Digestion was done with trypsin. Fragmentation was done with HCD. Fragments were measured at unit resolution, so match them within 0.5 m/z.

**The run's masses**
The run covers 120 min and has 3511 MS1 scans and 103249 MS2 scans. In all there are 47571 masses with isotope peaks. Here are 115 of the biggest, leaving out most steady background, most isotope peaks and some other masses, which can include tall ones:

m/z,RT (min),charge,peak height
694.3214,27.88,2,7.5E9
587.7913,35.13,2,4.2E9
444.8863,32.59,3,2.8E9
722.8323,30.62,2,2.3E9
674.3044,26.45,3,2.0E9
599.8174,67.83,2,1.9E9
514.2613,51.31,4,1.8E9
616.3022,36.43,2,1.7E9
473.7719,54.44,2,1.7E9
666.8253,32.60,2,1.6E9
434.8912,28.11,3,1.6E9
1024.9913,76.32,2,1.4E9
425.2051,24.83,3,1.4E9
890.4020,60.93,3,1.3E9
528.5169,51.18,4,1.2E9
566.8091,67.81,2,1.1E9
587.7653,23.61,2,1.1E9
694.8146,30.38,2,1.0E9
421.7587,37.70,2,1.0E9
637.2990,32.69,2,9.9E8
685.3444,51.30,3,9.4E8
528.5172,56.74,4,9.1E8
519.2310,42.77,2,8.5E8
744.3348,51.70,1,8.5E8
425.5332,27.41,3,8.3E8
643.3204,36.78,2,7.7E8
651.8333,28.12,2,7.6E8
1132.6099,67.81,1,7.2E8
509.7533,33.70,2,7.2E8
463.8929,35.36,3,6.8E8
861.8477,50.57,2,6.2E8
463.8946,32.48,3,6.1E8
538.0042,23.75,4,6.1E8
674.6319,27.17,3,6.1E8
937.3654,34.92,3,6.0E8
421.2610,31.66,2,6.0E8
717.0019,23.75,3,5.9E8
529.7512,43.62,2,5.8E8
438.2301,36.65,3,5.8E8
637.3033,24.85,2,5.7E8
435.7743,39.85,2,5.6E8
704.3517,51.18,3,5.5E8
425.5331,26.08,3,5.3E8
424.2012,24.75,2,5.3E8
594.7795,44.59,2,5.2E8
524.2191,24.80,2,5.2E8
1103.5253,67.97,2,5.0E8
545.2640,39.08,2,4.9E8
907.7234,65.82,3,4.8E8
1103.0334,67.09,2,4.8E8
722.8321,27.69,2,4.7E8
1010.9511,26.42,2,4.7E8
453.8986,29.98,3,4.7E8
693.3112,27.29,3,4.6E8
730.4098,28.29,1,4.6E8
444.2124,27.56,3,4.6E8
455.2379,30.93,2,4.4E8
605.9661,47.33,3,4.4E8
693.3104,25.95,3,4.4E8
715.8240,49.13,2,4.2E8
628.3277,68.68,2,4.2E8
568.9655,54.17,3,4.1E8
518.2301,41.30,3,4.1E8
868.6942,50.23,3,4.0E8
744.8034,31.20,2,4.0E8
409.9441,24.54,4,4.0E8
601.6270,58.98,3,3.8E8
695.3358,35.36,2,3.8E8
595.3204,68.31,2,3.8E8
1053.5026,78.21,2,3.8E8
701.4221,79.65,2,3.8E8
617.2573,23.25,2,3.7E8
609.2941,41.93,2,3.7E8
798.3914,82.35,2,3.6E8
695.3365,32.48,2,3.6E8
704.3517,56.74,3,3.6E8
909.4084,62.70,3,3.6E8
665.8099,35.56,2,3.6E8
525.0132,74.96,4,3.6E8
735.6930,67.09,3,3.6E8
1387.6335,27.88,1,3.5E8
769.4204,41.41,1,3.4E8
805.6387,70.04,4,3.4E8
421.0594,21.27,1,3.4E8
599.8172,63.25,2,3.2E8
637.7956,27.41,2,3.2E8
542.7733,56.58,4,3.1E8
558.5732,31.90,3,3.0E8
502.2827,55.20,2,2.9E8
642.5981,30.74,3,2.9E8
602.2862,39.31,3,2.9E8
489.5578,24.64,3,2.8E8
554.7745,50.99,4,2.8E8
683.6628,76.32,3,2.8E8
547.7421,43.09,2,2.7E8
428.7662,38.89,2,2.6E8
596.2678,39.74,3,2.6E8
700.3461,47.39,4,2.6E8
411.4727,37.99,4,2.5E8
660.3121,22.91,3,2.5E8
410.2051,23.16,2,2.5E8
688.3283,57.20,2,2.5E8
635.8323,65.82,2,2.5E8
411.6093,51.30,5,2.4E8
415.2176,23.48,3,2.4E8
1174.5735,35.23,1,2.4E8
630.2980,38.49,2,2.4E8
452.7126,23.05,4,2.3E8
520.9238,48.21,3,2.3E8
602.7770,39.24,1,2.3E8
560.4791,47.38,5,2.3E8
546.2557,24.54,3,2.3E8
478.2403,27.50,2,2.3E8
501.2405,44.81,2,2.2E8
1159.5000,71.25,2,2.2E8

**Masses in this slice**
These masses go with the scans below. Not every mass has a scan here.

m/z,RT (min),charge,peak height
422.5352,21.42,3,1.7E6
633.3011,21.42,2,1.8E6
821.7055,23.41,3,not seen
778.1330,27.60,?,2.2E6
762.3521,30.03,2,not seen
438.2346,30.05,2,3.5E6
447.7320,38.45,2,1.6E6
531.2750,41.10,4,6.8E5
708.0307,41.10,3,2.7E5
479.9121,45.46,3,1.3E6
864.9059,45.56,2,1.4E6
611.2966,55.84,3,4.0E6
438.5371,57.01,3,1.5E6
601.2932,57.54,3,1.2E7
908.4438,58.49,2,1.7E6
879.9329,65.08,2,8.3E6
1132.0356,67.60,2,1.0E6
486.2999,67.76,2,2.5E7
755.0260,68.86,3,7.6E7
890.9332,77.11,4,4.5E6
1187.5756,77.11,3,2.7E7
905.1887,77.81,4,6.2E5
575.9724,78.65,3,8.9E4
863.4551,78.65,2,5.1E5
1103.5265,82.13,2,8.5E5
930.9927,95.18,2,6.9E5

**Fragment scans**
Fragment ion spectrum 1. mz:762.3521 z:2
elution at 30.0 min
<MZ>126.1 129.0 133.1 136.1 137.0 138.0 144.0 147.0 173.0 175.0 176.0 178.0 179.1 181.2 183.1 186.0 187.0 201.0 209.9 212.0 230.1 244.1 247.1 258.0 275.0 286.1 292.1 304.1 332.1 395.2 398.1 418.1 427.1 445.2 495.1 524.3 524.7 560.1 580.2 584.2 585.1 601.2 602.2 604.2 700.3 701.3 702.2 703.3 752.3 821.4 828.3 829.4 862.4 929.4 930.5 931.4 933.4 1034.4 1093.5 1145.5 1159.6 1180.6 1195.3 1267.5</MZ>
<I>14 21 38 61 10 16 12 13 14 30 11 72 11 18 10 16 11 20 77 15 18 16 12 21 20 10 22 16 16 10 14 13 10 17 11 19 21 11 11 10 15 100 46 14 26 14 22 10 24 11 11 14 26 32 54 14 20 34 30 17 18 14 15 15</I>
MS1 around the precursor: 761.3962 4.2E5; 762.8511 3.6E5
Fragment matches:
- b_2, 129.0
- imm Y, 136.1
- y_1, 175.0
- a_3, 230.1
- b_3, 258.0
- y_2-H2O, 286.1
- y_2, 304.1
- y_5-NH3, 584.2
- y_5, 601.2
- y_5 isotope, 602.2
- y_6, 700.3
- y_6 isotope, 701.3
- y_7, 828.3
- y_8, 929.4
Top candidate: AGESSYTQVPAEER (0.99)

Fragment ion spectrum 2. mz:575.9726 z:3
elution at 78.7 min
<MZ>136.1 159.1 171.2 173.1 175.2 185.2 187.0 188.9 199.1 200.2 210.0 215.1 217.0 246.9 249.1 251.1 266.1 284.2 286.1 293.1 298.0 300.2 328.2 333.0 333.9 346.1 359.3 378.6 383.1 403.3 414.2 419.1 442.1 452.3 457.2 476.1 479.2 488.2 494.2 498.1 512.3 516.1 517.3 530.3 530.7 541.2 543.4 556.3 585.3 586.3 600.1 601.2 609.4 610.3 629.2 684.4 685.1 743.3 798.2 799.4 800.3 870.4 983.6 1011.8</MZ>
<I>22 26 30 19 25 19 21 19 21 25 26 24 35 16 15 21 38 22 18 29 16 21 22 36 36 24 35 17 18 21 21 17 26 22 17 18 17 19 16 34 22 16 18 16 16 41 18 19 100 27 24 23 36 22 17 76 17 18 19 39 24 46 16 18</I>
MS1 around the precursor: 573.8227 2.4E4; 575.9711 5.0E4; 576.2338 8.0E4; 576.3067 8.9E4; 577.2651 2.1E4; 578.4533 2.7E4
Fragment matches:
- y_1, 175.2
- b_2-H2O, 199.1
- b_2, 217.0
- b_3, 346.1
- y_3, 359.3
- y_4, 488.2
- b_5, 530.3
- y_5, 585.3
- y_5 isotope, 586.3
- y_6, 684.4
- b_8, 743.3
- y_7, 799.4
- y_7 isotope, 800.3
- y_8, 870.4
- y_9, 983.6
Top candidate: SEEALAAALADVPELAR (0.99)

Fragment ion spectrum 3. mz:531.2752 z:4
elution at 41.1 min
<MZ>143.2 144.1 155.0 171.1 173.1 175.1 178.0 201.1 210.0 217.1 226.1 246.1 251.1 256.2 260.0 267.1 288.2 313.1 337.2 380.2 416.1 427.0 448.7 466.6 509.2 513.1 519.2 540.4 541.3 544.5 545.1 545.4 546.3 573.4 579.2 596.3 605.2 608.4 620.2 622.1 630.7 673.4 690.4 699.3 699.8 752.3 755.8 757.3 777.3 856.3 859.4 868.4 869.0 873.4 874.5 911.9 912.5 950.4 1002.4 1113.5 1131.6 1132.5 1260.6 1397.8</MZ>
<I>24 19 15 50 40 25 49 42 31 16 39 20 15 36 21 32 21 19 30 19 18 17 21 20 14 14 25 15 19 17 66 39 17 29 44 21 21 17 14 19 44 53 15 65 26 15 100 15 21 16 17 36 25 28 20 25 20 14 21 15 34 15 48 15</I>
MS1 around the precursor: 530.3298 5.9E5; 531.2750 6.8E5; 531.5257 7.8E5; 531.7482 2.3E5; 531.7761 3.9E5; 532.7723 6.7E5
Fragment matches:
- a_2, 143.2
- b_2, 171.1
- y_1, 175.1
- y_2, 288.2
- y_5++, 337.2
- y_3, 416.1
- y_11+++, 466.6
- y_4, 545.1
- y_15+++, 608.4
- y_10++, 630.7
- y_5, 673.4
- y_11-H2O++, 690.4
- y_11++, 699.3
- y_12++, 755.8
- y_14-H2O++, 859.4
- y_14++, 868.4
- y_7, 873.4
- y_7 isotope, 874.5
- y_15++, 911.9
- y_9, 1131.6
- y_9 isotope, 1132.5
- y_10, 1260.6
- y_11, 1397.8
Top candidate: VAESPQLHEEESLKEQLR (0.99)

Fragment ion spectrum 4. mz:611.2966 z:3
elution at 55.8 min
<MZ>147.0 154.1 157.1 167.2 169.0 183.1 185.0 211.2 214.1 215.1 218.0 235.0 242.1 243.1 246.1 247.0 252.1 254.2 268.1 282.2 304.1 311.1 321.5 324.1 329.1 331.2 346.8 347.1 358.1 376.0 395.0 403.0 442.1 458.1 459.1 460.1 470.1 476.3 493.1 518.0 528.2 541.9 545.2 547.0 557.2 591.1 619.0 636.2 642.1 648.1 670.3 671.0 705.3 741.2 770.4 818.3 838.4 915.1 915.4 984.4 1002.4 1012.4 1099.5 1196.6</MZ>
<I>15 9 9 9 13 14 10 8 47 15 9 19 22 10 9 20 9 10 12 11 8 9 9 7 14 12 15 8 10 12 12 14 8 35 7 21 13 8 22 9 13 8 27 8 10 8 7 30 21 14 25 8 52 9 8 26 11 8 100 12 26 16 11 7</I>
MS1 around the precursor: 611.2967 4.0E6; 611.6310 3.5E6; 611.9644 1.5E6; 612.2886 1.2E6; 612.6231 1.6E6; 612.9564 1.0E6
Fragment matches:
- y_1, 147.0
- a_2, 214.1
- b_2, 242.1
- y_2, 246.1
- b_3-H2O, 311.1
- b_3, 329.1
- y_8++ or b_4-H2O, 458.1
- b_4, 476.3
- b_5, 636.2
- y_5, 648.1
- y_6, 705.3
- y_7, 818.3
- y_8, 915.4
- y_9-H2O, 984.4
- y_9, 1002.4
- y_10, 1099.5
- y_11, 1196.6
Top candidate: [Carbamidomethyl]-ALSM[Oxidation]C[Carbamidomethyl]PPSPLGC[Carbamidomethyl]ELVK (0.65)

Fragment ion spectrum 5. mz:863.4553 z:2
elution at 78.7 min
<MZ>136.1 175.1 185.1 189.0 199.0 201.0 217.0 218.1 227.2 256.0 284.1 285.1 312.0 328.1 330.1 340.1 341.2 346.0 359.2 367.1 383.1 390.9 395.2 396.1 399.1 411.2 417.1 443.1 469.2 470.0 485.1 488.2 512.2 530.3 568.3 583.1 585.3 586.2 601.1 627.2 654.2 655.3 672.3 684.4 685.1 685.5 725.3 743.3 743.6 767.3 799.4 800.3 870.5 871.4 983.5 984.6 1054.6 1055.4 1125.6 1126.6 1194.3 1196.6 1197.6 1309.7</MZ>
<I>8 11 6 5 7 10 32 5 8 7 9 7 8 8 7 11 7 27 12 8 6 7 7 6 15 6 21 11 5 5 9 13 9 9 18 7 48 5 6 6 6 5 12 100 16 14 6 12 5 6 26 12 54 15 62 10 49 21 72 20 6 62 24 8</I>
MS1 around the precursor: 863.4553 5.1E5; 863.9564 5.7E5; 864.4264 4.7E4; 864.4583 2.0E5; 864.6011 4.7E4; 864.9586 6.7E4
The same neutral mass as scan 2, in a different charge state and at about the same time. Shared peaks include that scan's y_1, y_3, y_4, y_5, y_6, y_7, y_8 and y_9.
Fragment matches:
- y_1, 175.1
- a_2, 189.0
- b_2-H2O, 199.0
- b_2, 217.0
- b_3-H2O, 328.1
- b_3, 346.0
- y_3, 359.2
- b_4-H2O, 399.1
- b_4, 417.1
- y_4, 488.2
- b_5-H2O, 512.2
- b_5, 530.3
- y_5-NH3, 568.3
- b_6-H2O, 583.1
- y_5, 585.3
- y_5 isotope, 586.2
- b_6, 601.1
- b_7-H2O, 654.2
- b_7, 672.3
- y_6, 684.4
- b_8-H2O, 725.3
- b_8, 743.3
- y_7, 799.4
- y_7 isotope, 800.3
- y_8, 870.5
- y_8 isotope, 871.4
- y_9, 983.5
- y_9 isotope, 984.6
- y_10, 1054.6
- y_10 isotope, 1055.4
- y_11, 1125.6
- y_11 isotope, 1126.6
- y_12, 1196.6
- y_12 isotope, 1197.6
- y_13, 1309.7
Top candidate: SEEALAAALADVPELAR (0.99)

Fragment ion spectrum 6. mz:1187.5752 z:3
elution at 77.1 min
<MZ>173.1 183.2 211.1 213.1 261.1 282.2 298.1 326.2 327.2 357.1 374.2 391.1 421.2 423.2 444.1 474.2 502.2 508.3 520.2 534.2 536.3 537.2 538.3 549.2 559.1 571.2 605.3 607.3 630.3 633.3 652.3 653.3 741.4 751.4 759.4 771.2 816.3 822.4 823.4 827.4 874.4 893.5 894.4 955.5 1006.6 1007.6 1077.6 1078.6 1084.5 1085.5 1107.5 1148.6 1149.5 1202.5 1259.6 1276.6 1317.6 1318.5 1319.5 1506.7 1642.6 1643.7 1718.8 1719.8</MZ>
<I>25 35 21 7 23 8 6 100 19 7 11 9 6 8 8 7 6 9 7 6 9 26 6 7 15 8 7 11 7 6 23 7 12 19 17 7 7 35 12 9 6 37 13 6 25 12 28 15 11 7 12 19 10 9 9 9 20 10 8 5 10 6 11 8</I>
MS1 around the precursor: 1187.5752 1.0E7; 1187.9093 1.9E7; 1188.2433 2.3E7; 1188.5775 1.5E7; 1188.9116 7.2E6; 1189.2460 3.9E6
Fragment matches:
- a_2, 173.1
- b_2-H2O, 183.2
- y_2, 261.1
- b_3, 298.1
- y_3-NH3, 357.1
- y_3, 374.2
- b_5-H2O, 508.3
- y_4-NH3, 520.2
- y_4, 537.2
- y_4 isotope, 538.3
- b_6-H2O, 605.3
- y_5, 652.3
- y_5 isotope, 653.3
- y_6, 751.4
- y_7, 822.4
- y_7 isotope, 823.4
- y_8, 893.5
- y_8 isotope, 894.4
- y_9, 1006.6
- y_9 isotope, 1007.6
- y_10, 1077.6
- y_11, 1148.6
- y_11 isotope, 1149.5
- y_12-NH3, 1259.6
- y_12, 1276.6
- y_14, 1506.7
- y_16, 1718.8
- y_16 isotope, 1719.8
Top candidate: SIPLDPIAGYKEPAC[Carbamidomethyl]DDPDTEQAALAAVDYINK (0.90)

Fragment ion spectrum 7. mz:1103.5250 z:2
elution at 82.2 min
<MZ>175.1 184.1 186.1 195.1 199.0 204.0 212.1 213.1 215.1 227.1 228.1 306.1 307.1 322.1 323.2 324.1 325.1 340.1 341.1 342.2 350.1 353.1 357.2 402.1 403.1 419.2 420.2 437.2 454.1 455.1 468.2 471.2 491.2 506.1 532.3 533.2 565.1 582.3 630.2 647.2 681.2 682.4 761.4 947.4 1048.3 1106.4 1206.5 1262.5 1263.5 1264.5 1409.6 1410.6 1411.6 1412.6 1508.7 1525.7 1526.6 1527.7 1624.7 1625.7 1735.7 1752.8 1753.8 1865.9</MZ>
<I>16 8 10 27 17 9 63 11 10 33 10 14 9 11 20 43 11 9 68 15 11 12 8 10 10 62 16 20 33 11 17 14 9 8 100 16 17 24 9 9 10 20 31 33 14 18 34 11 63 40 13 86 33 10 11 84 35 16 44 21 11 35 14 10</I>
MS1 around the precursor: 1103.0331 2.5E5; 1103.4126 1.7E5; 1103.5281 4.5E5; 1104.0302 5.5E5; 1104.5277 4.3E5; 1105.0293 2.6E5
Fragment matches:
- y_1, 175.1
- a_2, 184.1
- b_2-NH3, 195.1
- b_2, 212.1
- y_2, 322.1
- b_3-H2O, 323.2
- b_3-NH3, 324.1
- b_3, 341.1
- y_3, 419.2
- y_3 isotope, 420.2
- b_4-NH3, 437.2
- b_4, 454.1
- b_4 isotope, 455.1
- y_4, 532.3
- y_4 isotope, 533.2
- b_5-NH3, 565.1
- b_5, 582.3
- y_5, 647.2
- b_6, 681.2
- y_7, 761.4
- y_9, 947.4
- y_10, 1048.3
- y_12, 1206.5
- y_13, 1263.5
- y_13 isotope, 1264.5
- y_14, 1410.6
- y_14 isotope, 1411.6
- y_15-NH3, 1508.7
- y_15, 1525.7
- y_15 isotope, 1526.6
- y_16, 1624.7
- y_16 isotope, 1625.7
- y_17-NH3, 1735.7
- y_17, 1752.8
- y_17 isotope, 1753.8
- y_18, 1865.9
Top candidate: NPELQVDFGTGTGEGGDIPFR (0.99)

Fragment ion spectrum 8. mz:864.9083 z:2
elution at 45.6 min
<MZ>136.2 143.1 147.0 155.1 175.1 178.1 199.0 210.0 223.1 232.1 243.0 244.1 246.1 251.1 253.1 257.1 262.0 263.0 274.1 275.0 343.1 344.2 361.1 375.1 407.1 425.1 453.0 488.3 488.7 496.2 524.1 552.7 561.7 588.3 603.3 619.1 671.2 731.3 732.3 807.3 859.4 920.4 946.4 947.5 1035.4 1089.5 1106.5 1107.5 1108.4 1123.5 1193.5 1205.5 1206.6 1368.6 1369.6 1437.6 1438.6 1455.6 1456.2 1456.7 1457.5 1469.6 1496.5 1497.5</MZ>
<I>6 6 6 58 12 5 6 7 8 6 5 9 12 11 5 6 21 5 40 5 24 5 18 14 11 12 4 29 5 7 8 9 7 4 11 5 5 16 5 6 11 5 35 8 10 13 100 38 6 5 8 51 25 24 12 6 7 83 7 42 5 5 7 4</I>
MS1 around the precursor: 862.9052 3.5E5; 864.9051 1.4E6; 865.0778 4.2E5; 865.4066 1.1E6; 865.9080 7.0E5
Fragment matches:
- imm Y, 136.2
- b_1, 143.1
- y_1, 175.1
- y_2-H2O, 244.1
- a_2, 246.1
- b_2-NH3, 257.1
- y_2, 262.0
- b_2, 274.1
- b_3-H2O, 343.1
- b_3, 361.1
- y_3, 375.1
- y_4, 488.3
- a_4, 496.2
- b_4, 524.1
- y_5, 603.3
- y_6, 731.3
- y_6 isotope, 732.3
- y_7, 859.4
- y_8, 946.4
- y_8 isotope, 947.5
- y_9-NH3, 1089.5
- y_9, 1106.5
- y_9 isotope, 1107.5
- y_10, 1205.5
- y_10 isotope, 1206.6
- y_11, 1368.6
- y_11 isotope, 1369.6
- y_12-H2O, 1437.6
- y_12-NH3, 1438.6
- y_12, 1455.6
Top candidate: [Carbamyl]-VMSYVC[Carbamidomethyl]SQQDILSR (0.35)

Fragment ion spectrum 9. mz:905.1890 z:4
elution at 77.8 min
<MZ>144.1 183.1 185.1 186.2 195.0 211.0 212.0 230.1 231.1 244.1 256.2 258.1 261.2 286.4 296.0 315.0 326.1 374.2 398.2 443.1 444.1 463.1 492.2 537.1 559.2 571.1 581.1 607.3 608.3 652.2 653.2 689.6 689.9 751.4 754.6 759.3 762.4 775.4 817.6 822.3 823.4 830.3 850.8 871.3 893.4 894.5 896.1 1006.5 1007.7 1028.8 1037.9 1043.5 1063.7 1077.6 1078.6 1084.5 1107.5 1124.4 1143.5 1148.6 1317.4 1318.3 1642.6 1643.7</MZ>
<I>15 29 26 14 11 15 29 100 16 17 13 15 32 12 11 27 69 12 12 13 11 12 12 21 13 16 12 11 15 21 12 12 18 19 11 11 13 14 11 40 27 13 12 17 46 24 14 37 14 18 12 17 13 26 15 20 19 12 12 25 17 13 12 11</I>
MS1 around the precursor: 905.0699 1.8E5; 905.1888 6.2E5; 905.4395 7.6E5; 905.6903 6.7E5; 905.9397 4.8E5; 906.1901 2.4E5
Fragment matches:
- a_2, 230.1
- y_2-NH3, 244.1
- b_2, 258.1
- y_2, 261.2
- y_3, 374.2
- y_4, 537.1
- b_11++, 607.3
- y_5, 652.2
- y_6, 751.4
- b_7-H2O, 775.4
- y_7, 822.3
- y_7 isotope, 823.4
- y_8, 893.4
- y_8 isotope, 894.5
- y_9, 1006.5
- y_9 isotope, 1007.7
- y_10, 1077.6
- y_10 isotope, 1078.6
- b_10, 1084.5
- b_20++, 1107.5
- y_11, 1148.6
Top candidate: [Carbamidomethyl]-SIPLDPIAGYKEPAC[Carbamidomethyl]DDPDTEQAALAAVDYINK (0.30)

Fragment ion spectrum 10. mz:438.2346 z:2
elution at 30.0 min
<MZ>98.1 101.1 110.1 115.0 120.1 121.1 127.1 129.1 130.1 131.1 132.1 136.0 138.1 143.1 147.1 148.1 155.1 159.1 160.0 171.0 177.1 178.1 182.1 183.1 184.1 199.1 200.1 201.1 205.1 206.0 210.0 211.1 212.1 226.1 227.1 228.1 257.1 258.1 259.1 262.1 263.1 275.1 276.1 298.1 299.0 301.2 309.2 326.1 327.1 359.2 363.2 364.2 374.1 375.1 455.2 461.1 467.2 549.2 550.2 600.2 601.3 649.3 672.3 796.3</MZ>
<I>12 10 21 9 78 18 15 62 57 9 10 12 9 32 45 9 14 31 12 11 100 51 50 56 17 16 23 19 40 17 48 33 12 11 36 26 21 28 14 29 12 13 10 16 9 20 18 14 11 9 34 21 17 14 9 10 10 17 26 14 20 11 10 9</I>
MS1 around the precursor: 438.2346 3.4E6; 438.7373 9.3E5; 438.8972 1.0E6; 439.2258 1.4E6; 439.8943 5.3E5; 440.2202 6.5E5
Fragment matches:
- a_1, 101.1
- y_1-H2O, 129.1
- y_1, 147.1
- imm W, 159.1
- a_2, 200.1
- b_2-H2O, 210.0
- y_2, 262.1
- b_3-H2O, 309.2
- y_3, 363.2
- y_4, 549.2
Top candidate: QVVWTDK (0.99)

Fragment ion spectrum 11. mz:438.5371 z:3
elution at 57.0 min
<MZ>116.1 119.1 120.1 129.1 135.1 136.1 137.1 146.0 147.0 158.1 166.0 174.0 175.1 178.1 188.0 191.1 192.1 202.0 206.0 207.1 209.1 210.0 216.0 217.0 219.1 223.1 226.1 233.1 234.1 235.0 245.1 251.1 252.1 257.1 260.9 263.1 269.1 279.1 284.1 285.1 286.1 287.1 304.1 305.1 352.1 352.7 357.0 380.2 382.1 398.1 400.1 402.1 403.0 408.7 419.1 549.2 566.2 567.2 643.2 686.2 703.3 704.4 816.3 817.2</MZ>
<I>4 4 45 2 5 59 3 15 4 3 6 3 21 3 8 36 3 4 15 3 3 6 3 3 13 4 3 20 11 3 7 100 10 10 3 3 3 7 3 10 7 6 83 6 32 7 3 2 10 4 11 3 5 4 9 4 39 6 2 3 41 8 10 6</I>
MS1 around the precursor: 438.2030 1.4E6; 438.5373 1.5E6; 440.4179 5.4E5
Fragment matches:
- imm F, 120.1
- imm Y, 136.1
- y_1-NH3, 158.1
- y_1, 175.1
- a_2, 251.1
- b_2, 279.1
- y_2, 304.1
- y_5++, 352.1
- y_3-NH3, 402.1
- y_6++, 408.7
- y_3, 419.1
- y_4-NH3, 549.2
- y_4, 566.2
- y_4 isotope, 567.2
- y_5, 703.3
- y_5 isotope, 704.4
- y_6, 816.3
- y_6 isotope, 817.2
Top candidate: DYAFIHFDER isolated at M+1 (0.90)

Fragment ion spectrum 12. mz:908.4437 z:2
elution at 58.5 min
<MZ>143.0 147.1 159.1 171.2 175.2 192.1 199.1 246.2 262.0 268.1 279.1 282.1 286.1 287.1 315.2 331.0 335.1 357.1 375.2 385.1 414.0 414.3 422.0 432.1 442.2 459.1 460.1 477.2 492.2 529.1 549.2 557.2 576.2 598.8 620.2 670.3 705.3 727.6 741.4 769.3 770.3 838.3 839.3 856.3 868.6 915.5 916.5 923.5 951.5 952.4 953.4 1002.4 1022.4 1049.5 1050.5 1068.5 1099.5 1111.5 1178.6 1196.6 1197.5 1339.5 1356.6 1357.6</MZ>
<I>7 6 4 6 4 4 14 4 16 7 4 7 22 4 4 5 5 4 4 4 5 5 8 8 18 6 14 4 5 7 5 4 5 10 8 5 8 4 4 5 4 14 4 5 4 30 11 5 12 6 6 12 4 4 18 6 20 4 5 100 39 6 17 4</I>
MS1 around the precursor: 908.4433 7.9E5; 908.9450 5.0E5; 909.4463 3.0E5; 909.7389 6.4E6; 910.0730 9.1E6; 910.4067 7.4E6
Fragment matches:
- y_1, 147.1
- y_2, 246.2
- a_4, 432.1
- b_4-H2O, 442.2
- b_4, 460.1
- y_11++, 598.8
- b_5, 620.2
- y_6, 705.3
- y_8, 915.5
- y_8 isotope, 916.5
- y_9, 1002.4
- y_10, 1099.5
- b_10, 1111.5
- y_11-H2O, 1178.6
- y_11, 1196.6
- y_11 isotope, 1197.5
- y_12-NH3, 1339.5
- y_12, 1356.6
- y_12 isotope, 1357.6
Top candidate: [Carbamidomethyl]-ALSMC[Carbamidomethyl]PPSPLGC[Carbamidomethyl]ELVK (0.65); ALSM[Carbamidomethyl]C[Carbamidomethyl]PPSPLGC[Carbamidomethyl]ELVK (0.05)
The site of the modification is ambiguous.

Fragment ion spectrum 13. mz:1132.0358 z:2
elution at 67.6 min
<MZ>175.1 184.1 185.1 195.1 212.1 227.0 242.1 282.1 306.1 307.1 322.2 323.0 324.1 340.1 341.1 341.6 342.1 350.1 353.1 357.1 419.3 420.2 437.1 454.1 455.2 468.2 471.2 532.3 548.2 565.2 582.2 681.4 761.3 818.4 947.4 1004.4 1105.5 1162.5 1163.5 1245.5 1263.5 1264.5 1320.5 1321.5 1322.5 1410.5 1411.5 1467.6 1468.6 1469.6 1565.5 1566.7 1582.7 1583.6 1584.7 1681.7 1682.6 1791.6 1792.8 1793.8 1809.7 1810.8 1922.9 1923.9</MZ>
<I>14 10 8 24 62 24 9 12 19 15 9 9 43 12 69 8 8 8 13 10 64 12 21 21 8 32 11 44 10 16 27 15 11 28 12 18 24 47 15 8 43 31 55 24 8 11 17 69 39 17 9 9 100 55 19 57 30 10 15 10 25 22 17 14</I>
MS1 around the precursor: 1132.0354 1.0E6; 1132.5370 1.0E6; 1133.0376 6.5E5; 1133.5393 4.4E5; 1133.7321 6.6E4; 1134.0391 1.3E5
Against scan 7, the neutral mass is about 57.02 Da heavier. The peaks in common include scan 7's b_3, b_4, b_5, b_6, y_1, y_2, y_3 and y_4. Shifted by that mass: scan 7's y_7 to 818.4, y_9 to 1004.4, y_10 to 1105.5, y_12 to 1263.5, y_13 to 1320.5.
Fragment matches:
- y_1, 175.1
- a_2, 184.1
- b_2-NH3, 195.1
- b_2, 212.1
- y_2, 322.2
- b_3-H2O, 323.0
- b_3-NH3, 324.1
- b_3, 341.1
- y_3, 419.3
- y_3 isotope, 420.2
- b_4-NH3, 437.1
- b_4, 454.1
- b_4 isotope, 455.2
- y_4, 532.3
- b_5-NH3, 565.2
- b_5, 582.2
- b_6, 681.4
- y_6, 761.3
- y_7, 818.4
- y_8, 947.4
- y_9, 1004.4
- y_10, 1105.5
- y_11, 1162.5
- y_11 isotope, 1163.5
- y_12-H2O, 1245.5
- y_12, 1263.5
- y_12 isotope, 1264.5
- y_13, 1320.5
- y_13 isotope, 1321.5
- y_14, 1467.6
- y_14 isotope, 1468.6
- y_15, 1582.7
- y_15 isotope, 1583.6
- y_16, 1681.7
- y_16 isotope, 1682.6
- y_17-NH3, 1792.8
- y_17-NH3 isotope, 1793.8
- y_17, 1809.7
- y_17 isotope, 1810.8
- y_18, 1922.9
- y_18 isotope, 1923.9
Top candidate: NPELQVDFGTGTGEGGD[Carbamidomethyl]IPFR (0.75)

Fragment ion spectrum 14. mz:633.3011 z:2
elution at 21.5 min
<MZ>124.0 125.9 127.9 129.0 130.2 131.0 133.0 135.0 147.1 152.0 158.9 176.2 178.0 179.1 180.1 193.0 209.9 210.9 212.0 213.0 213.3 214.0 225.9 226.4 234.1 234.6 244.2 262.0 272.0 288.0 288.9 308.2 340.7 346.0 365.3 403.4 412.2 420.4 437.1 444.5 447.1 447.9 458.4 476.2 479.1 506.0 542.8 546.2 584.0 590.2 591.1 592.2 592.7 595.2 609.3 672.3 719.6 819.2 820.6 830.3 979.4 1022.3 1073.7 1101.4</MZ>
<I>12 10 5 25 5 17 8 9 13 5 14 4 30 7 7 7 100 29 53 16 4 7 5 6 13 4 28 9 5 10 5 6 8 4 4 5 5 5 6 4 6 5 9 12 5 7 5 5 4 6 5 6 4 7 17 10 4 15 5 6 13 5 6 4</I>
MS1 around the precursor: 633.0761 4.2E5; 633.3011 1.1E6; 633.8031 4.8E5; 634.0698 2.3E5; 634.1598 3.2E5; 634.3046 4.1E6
Fragment matches:
- y_1-H2O, 129.0
- a_2, 131.0
- y_1, 147.1
- b_2, 158.9
- y_2, 244.2
- y_5++, 308.2
- b_4, 447.1
- y_6, 672.3
- y_7, 819.2
- y_8, 979.4
- b_9, 1022.3
- b_10-H2O, 1101.4
Top candidate: SAQC[Carbamidomethyl]FGNEKPK (0.99)

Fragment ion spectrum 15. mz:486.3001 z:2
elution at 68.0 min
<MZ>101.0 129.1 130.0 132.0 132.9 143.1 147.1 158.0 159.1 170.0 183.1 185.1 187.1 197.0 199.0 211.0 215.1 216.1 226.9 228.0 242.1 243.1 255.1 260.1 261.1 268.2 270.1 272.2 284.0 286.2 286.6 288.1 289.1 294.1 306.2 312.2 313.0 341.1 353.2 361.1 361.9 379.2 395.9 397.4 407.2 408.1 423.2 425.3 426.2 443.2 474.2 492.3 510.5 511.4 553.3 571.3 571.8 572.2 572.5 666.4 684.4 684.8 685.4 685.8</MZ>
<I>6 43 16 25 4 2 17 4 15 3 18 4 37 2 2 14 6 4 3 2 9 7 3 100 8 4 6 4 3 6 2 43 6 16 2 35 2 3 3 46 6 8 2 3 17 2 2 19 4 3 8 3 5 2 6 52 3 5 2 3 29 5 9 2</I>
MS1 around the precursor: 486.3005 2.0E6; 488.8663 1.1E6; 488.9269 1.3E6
Fragment matches:
- y_1-H2O, 129.1
- y_1, 147.1
- imm W, 159.1
- y_2-H2O, 242.1
- y_2 or a_2, 260.1
- b_2-H2O, 270.1
- b_2, 288.1
- y_3, 361.1
- y_4, 474.2
- y_5-H2O, 553.3
- y_5, 571.3
- y_6-H2O, 666.4
- y_6, 684.4
Top candidate: TWLPITLK (0.99)

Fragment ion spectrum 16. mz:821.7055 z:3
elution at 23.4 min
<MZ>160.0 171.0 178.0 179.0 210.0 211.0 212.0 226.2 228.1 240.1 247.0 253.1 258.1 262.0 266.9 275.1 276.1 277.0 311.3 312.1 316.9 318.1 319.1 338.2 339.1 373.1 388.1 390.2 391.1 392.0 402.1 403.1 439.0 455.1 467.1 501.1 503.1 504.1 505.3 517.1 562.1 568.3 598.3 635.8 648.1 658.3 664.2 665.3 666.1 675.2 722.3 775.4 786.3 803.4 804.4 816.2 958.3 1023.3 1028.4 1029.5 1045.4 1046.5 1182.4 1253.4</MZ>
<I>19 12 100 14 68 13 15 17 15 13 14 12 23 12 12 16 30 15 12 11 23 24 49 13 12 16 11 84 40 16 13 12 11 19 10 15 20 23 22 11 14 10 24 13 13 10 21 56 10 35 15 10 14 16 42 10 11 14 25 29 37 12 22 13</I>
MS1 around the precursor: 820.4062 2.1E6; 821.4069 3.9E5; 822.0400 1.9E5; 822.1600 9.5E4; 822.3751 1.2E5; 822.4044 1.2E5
Fragment matches:
- b_2, 311.3
- y_3-NH3, 373.1
- y_3, 390.2
- b_4, 439.0
- b_5, 568.3
- y_5-NH3, 664.2
- b_6, 665.3
- b_6 isotope, 666.1
- b_7, 722.3
- y_7, 958.3
- y_8-NH3 or b_19-H2O++, 1028.4
- y_8, 1045.4
- y_8 isotope, 1046.5
- y_9, 1182.4
- y_10, 1253.4
Top candidate: [Carbamidomethyl]-RPGAEPGNEGSTAHSYNQYSQR (0.60)

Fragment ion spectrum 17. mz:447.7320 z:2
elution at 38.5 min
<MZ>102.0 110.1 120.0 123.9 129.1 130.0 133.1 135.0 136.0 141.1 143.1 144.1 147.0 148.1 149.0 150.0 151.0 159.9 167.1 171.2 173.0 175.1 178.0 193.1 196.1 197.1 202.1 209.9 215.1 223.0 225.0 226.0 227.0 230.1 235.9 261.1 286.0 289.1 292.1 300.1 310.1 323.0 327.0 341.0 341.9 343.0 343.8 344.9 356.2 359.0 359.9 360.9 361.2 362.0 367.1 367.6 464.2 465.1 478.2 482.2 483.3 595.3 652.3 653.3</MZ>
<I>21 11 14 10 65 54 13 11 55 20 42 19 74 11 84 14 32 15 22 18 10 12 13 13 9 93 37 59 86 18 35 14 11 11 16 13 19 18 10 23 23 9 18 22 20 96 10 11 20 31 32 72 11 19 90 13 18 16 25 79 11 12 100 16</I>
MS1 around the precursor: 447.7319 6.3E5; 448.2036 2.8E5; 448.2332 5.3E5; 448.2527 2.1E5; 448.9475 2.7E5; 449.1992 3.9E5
Fragment matches:
- a_1, 102.0
- y_1-H2O, 129.1
- imm Y, 136.0
- y_1, 147.0
- a_2, 215.1
- b_2-H2O, 225.0
- b_3, 300.1
- y_2, 310.1
- y_3, 367.1
- y_4-H2O, 464.2
- y_4, 482.2
- y_4 isotope, 483.3
- y_5, 595.3
- y_6, 652.3
- y_6 isotope, 653.3
Top candidate: ELGLDGYK (0.99)

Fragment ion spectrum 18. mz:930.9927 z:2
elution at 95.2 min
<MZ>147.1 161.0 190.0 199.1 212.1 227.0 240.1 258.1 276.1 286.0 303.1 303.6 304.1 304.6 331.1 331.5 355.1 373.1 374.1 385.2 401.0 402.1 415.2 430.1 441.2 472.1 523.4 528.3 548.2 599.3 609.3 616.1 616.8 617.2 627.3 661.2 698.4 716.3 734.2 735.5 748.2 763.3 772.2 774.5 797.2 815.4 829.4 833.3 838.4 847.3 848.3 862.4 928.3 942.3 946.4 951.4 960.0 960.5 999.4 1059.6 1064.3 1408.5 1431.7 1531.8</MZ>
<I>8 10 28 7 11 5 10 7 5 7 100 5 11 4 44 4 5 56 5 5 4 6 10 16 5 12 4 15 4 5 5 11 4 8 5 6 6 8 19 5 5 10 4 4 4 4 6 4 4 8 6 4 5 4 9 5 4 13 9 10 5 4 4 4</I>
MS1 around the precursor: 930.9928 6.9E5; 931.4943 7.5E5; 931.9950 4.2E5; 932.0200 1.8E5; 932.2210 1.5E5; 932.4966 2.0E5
Fragment matches:
- y_1, 147.1
- a_1, 190.0
- y_2-H2O, 258.1
- y_2, 276.1
- a_2, 303.1
- b_2, 331.1
- y_3-H2O, 355.1
- y_3, 373.1
- y_3 isotope, 374.1
- a_3, 402.1
- b_3, 430.1
- y_4, 472.1
- b_5, 616.1
- y_6, 698.4
- y_13++, 716.3
- b_6, 763.3
- b_7, 862.4
- y_9, 999.4
- b_9, 1064.3
- y_13, 1431.7
Top candidate: [Carbamidomethyl]-C[Carbamidomethyl]LVGEFVSDVLLVPEK (0.70)

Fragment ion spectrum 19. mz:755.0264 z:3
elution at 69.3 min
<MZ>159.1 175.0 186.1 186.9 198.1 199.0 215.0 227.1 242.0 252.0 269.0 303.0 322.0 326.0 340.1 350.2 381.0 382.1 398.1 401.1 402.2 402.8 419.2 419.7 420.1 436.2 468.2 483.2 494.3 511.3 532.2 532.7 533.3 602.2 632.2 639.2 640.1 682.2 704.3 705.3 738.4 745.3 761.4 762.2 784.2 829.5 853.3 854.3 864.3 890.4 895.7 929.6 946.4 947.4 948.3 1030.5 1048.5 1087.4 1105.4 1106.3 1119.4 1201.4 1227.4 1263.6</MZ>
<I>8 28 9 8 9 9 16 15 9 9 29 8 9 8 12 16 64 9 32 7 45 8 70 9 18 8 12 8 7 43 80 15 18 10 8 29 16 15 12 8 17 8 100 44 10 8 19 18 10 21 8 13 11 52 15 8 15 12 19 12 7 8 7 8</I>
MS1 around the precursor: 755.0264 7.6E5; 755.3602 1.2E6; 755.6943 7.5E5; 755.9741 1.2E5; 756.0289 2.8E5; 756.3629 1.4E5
Relative to scan 7, this peptide measures about 57.02 Da heavier. The peaks in common include scan 7's y_1, y_2, y_3, y_4, y_7, y_9, y_10 and y_13. Shifted by that mass: that scan's b_2 to 269.0, b_3 to 398.1, b_4 to 511.3, b_5 to 639.2, b_6 to 738.4.
Fragment matches:
- y_1, 175.0
- b_2-NH3, 252.0
- b_2, 269.0
- y_2, 322.0
- b_3-NH3 or y_7++, 381.0
- b_3, 398.1
- y_3-H2O, 401.1
- y_3-NH3, 402.2
- y_3, 419.2
- a_4, 483.2
- b_4-NH3, 494.3
- b_4, 511.3
- y_4, 532.2
- y_13++, 632.2
- b_5, 639.2
- y_6, 704.3
- b_6, 738.4
- y_7, 761.4
- y_7 isotope, 762.2
- b_7, 853.3
- y_8, 890.4
- y_9, 947.4
- y_9 isotope, 948.3
- y_10, 1048.5
- y_11-H2O, 1087.4
- y_11, 1105.4
- y_11 isotope, 1106.3
- y_13, 1263.6
Top candidate: [Carbamidomethyl]-NPELQVDFGTGTGEGGDIPFR (0.65)

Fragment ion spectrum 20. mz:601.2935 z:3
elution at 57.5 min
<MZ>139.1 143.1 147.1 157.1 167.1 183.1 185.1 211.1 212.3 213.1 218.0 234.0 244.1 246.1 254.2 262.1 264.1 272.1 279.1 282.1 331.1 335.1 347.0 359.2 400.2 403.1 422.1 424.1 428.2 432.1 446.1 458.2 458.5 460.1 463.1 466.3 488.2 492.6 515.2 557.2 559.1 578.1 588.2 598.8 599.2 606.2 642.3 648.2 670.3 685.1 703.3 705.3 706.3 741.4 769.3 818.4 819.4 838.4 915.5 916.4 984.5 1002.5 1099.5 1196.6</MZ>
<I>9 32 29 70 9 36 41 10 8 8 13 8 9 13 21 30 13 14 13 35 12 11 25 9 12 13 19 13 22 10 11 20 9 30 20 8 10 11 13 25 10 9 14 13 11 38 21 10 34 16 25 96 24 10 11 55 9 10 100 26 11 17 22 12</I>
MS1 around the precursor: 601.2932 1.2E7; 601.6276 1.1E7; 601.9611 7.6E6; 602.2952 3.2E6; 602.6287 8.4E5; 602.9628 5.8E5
Fragment matches: none
Top candidate: unknown

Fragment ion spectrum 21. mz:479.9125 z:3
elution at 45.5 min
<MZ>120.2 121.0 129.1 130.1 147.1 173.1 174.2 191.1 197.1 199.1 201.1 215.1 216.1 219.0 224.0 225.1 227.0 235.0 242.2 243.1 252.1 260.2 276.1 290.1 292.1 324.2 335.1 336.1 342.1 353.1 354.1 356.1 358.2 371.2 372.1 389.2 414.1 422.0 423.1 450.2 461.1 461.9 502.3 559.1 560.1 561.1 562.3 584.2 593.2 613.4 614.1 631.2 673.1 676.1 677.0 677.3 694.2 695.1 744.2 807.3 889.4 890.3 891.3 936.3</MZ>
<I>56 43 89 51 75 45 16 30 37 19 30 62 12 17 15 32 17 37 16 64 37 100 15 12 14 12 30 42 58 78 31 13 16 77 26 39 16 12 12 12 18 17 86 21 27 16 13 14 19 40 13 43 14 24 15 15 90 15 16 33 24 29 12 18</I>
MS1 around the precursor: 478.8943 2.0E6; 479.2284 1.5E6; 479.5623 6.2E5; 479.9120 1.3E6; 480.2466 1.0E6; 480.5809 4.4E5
Fragment matches:
- y_1-H2O, 129.1
- y_1, 147.1
- b_2-NH3, 199.1
- y_2-H2O, 242.2
- y_2, 260.2
- b_5++, 290.1
- b_3-H2O, 335.1
- b_3-NH3, 336.1
- b_3, 353.1
- y_3, 389.2
- b_4, 450.2
- y_4, 502.3
- y_5, 631.2
- b_6, 694.2
- b_6 isotope, 695.1
- b_7, 807.3
- b_8, 936.3
Top candidate: TNHPEDLELELK (0.99)

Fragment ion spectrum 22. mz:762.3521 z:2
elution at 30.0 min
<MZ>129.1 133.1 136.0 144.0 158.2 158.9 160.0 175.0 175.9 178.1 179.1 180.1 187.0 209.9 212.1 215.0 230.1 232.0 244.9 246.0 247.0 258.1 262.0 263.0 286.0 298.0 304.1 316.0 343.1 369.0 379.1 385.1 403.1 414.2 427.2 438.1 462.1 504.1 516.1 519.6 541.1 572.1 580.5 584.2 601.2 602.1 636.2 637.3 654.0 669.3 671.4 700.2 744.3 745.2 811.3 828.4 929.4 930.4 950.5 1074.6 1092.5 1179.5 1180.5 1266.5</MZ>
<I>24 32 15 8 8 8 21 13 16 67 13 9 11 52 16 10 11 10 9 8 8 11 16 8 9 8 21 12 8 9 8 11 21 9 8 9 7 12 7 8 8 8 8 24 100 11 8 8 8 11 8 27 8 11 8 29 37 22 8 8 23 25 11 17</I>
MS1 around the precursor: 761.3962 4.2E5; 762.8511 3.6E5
The same precursor as scan 1 and at about the same time. The peaks in common include that scan's b_2, b_3, y_1, y_2, y_5, y_6, y_7 and y_8.
Fragment matches:
- b_2, 129.1
- imm Y, 136.0
- y_1, 175.0
- a_3, 230.1
- b_3, 258.1
- y_2, 304.1
- b_5-H2O, 414.2
- y_4, 504.1
- y_5-NH3, 584.2
- y_5, 601.2
- y_5 isotope, 602.1
- y_6, 700.2
- y_7, 828.4
- y_8, 929.4
- y_8 isotope, 930.4
- y_9, 1092.5
- y_10, 1179.5
- y_10 isotope, 1180.5
- y_11, 1266.5
Top candidate: AGESSYTQVPAEER (0.99)

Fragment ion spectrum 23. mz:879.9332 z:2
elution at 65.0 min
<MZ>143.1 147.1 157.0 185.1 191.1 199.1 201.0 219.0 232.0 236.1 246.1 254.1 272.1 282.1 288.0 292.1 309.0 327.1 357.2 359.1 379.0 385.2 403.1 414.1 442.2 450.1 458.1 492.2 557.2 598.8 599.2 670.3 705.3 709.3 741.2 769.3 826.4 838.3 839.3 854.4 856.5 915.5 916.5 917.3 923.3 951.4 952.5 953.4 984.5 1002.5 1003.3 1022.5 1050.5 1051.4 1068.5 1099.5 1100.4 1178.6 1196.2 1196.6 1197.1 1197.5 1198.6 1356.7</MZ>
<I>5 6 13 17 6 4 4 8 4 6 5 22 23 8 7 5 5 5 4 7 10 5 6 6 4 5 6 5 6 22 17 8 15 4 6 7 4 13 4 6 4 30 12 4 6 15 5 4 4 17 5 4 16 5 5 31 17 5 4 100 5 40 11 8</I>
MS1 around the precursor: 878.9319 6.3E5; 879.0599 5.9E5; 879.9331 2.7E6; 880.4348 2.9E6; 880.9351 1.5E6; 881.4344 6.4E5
Fragment matches:
- y_1, 147.1
- a_2, 157.0
- b_2, 185.1
- y_2, 246.1
- b_3-H2O, 254.1
- b_3, 272.1
- y_3, 359.1
- b_4-H2O, 385.2
- b_4, 403.1
- y_11++, 598.8
- y_6, 705.3
- b_8-H2O, 826.4
- y_8, 915.5
- y_8 isotope, 916.5
- b_9-H2O, 923.3
- y_9-H2O, 984.5
- y_9, 1002.5
- y_10, 1099.5
- y_10 isotope, 1100.4
- y_11-H2O, 1178.6
- y_11, 1196.6
- y_12, 1356.7
Top candidate: ALSMC[Carbamidomethyl]PPSPLGC[Carbamidomethyl]ELVK (0.99)

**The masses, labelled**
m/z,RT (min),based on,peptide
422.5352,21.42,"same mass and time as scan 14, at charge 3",SAQC[Carbamidomethyl]FGNEKPK
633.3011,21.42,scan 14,SAQC[Carbamidomethyl]FGNEKPK
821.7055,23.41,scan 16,[Carbamidomethyl]-RPGAEPGNEGSTAHSYNQYSQR (uncertain)
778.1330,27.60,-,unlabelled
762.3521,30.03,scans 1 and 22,AGESSYTQVPAEER
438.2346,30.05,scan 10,QVVWTDK
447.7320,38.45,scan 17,ELGLDGYK
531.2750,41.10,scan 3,VAESPQLHEEESLKEQLR
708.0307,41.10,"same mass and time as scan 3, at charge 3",VAESPQLHEEESLKEQLR
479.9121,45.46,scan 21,TNHPEDLELELK
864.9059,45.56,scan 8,[Carbamyl]-VMSYVC[Carbamidomethyl]SQQDILSR (only a guess)
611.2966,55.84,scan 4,[Carbamidomethyl]-ALSM[Oxidation]C[Carbamidomethyl]PPSPLGC[Carbamidomethyl]ELVK (uncertain)
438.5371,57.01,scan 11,DYAFIHFDER isolated at M+1
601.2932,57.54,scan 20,unlabelled
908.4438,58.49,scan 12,[Carbamidomethyl]-ALSMC[Carbamidomethyl]PPSPLGC[Carbamidomethyl]ELVK (uncertain)
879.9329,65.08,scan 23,ALSMC[Carbamidomethyl]PPSPLGC[Carbamidomethyl]ELVK
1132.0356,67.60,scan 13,NPELQVDFGTGTGEGGD[Carbamidomethyl]IPFR (uncertain)
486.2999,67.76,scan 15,TWLPITLK
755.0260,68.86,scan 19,[Carbamidomethyl]-NPELQVDFGTGTGEGGDIPFR (uncertain)
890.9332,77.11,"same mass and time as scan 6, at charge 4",SIPLDPIAGYKEPAC[Carbamidomethyl]DDPDTEQAALAAVDYINK
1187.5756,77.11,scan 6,SIPLDPIAGYKEPAC[Carbamidomethyl]DDPDTEQAALAAVDYINK
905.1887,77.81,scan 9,[Carbamidomethyl]-SIPLDPIAGYKEPAC[Carbamidomethyl]DDPDTEQAALAAVDYINK (only a guess)
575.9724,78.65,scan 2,SEEALAAALADVPELAR
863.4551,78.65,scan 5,SEEALAAALADVPELAR
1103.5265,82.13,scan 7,NPELQVDFGTGTGEGGDIPFR
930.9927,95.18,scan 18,[Carbamidomethyl]-C[Carbamidomethyl]LVGEFVSDVLLVPEK (uncertain)